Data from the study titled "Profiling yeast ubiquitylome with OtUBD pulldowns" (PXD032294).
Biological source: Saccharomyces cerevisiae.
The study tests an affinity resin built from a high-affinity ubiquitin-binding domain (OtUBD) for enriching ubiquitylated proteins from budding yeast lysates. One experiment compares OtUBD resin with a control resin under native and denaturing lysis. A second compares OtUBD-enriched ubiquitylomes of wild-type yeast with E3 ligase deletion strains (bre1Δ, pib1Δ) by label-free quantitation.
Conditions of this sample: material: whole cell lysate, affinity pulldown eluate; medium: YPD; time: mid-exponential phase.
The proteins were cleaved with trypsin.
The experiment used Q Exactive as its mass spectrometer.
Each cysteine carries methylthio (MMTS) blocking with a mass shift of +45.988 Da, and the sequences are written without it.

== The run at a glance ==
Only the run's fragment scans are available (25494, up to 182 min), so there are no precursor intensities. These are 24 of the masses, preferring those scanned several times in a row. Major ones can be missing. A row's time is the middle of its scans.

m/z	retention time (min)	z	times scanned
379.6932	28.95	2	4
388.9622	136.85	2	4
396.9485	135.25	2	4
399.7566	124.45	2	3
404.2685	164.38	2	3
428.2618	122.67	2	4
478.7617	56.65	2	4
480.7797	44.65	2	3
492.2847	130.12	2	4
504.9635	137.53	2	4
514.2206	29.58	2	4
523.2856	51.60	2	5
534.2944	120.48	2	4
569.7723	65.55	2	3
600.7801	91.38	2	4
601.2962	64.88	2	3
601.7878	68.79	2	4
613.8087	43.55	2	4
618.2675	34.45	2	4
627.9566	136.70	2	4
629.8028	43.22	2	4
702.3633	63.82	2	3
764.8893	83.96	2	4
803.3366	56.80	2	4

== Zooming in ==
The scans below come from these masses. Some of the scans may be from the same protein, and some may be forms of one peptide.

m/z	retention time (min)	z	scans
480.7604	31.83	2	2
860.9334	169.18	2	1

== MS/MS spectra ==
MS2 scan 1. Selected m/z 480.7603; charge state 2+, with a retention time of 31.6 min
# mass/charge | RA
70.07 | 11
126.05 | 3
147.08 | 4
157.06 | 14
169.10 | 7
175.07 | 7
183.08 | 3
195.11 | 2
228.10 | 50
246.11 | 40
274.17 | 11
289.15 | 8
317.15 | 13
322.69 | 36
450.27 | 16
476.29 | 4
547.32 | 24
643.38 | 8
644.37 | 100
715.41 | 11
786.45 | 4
Peaks accounted for: no ion series assigned
Top hit: unknown

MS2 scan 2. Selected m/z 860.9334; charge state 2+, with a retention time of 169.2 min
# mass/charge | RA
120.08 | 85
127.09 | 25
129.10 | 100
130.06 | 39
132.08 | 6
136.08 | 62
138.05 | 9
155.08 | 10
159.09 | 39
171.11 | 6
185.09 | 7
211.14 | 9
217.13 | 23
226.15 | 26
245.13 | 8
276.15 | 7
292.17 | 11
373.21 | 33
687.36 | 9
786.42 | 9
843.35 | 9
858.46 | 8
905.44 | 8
Peaks accounted for: no ion series assigned
Top hit: no reliable match

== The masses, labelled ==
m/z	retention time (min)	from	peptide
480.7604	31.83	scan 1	unlabelled
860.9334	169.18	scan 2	unlabelled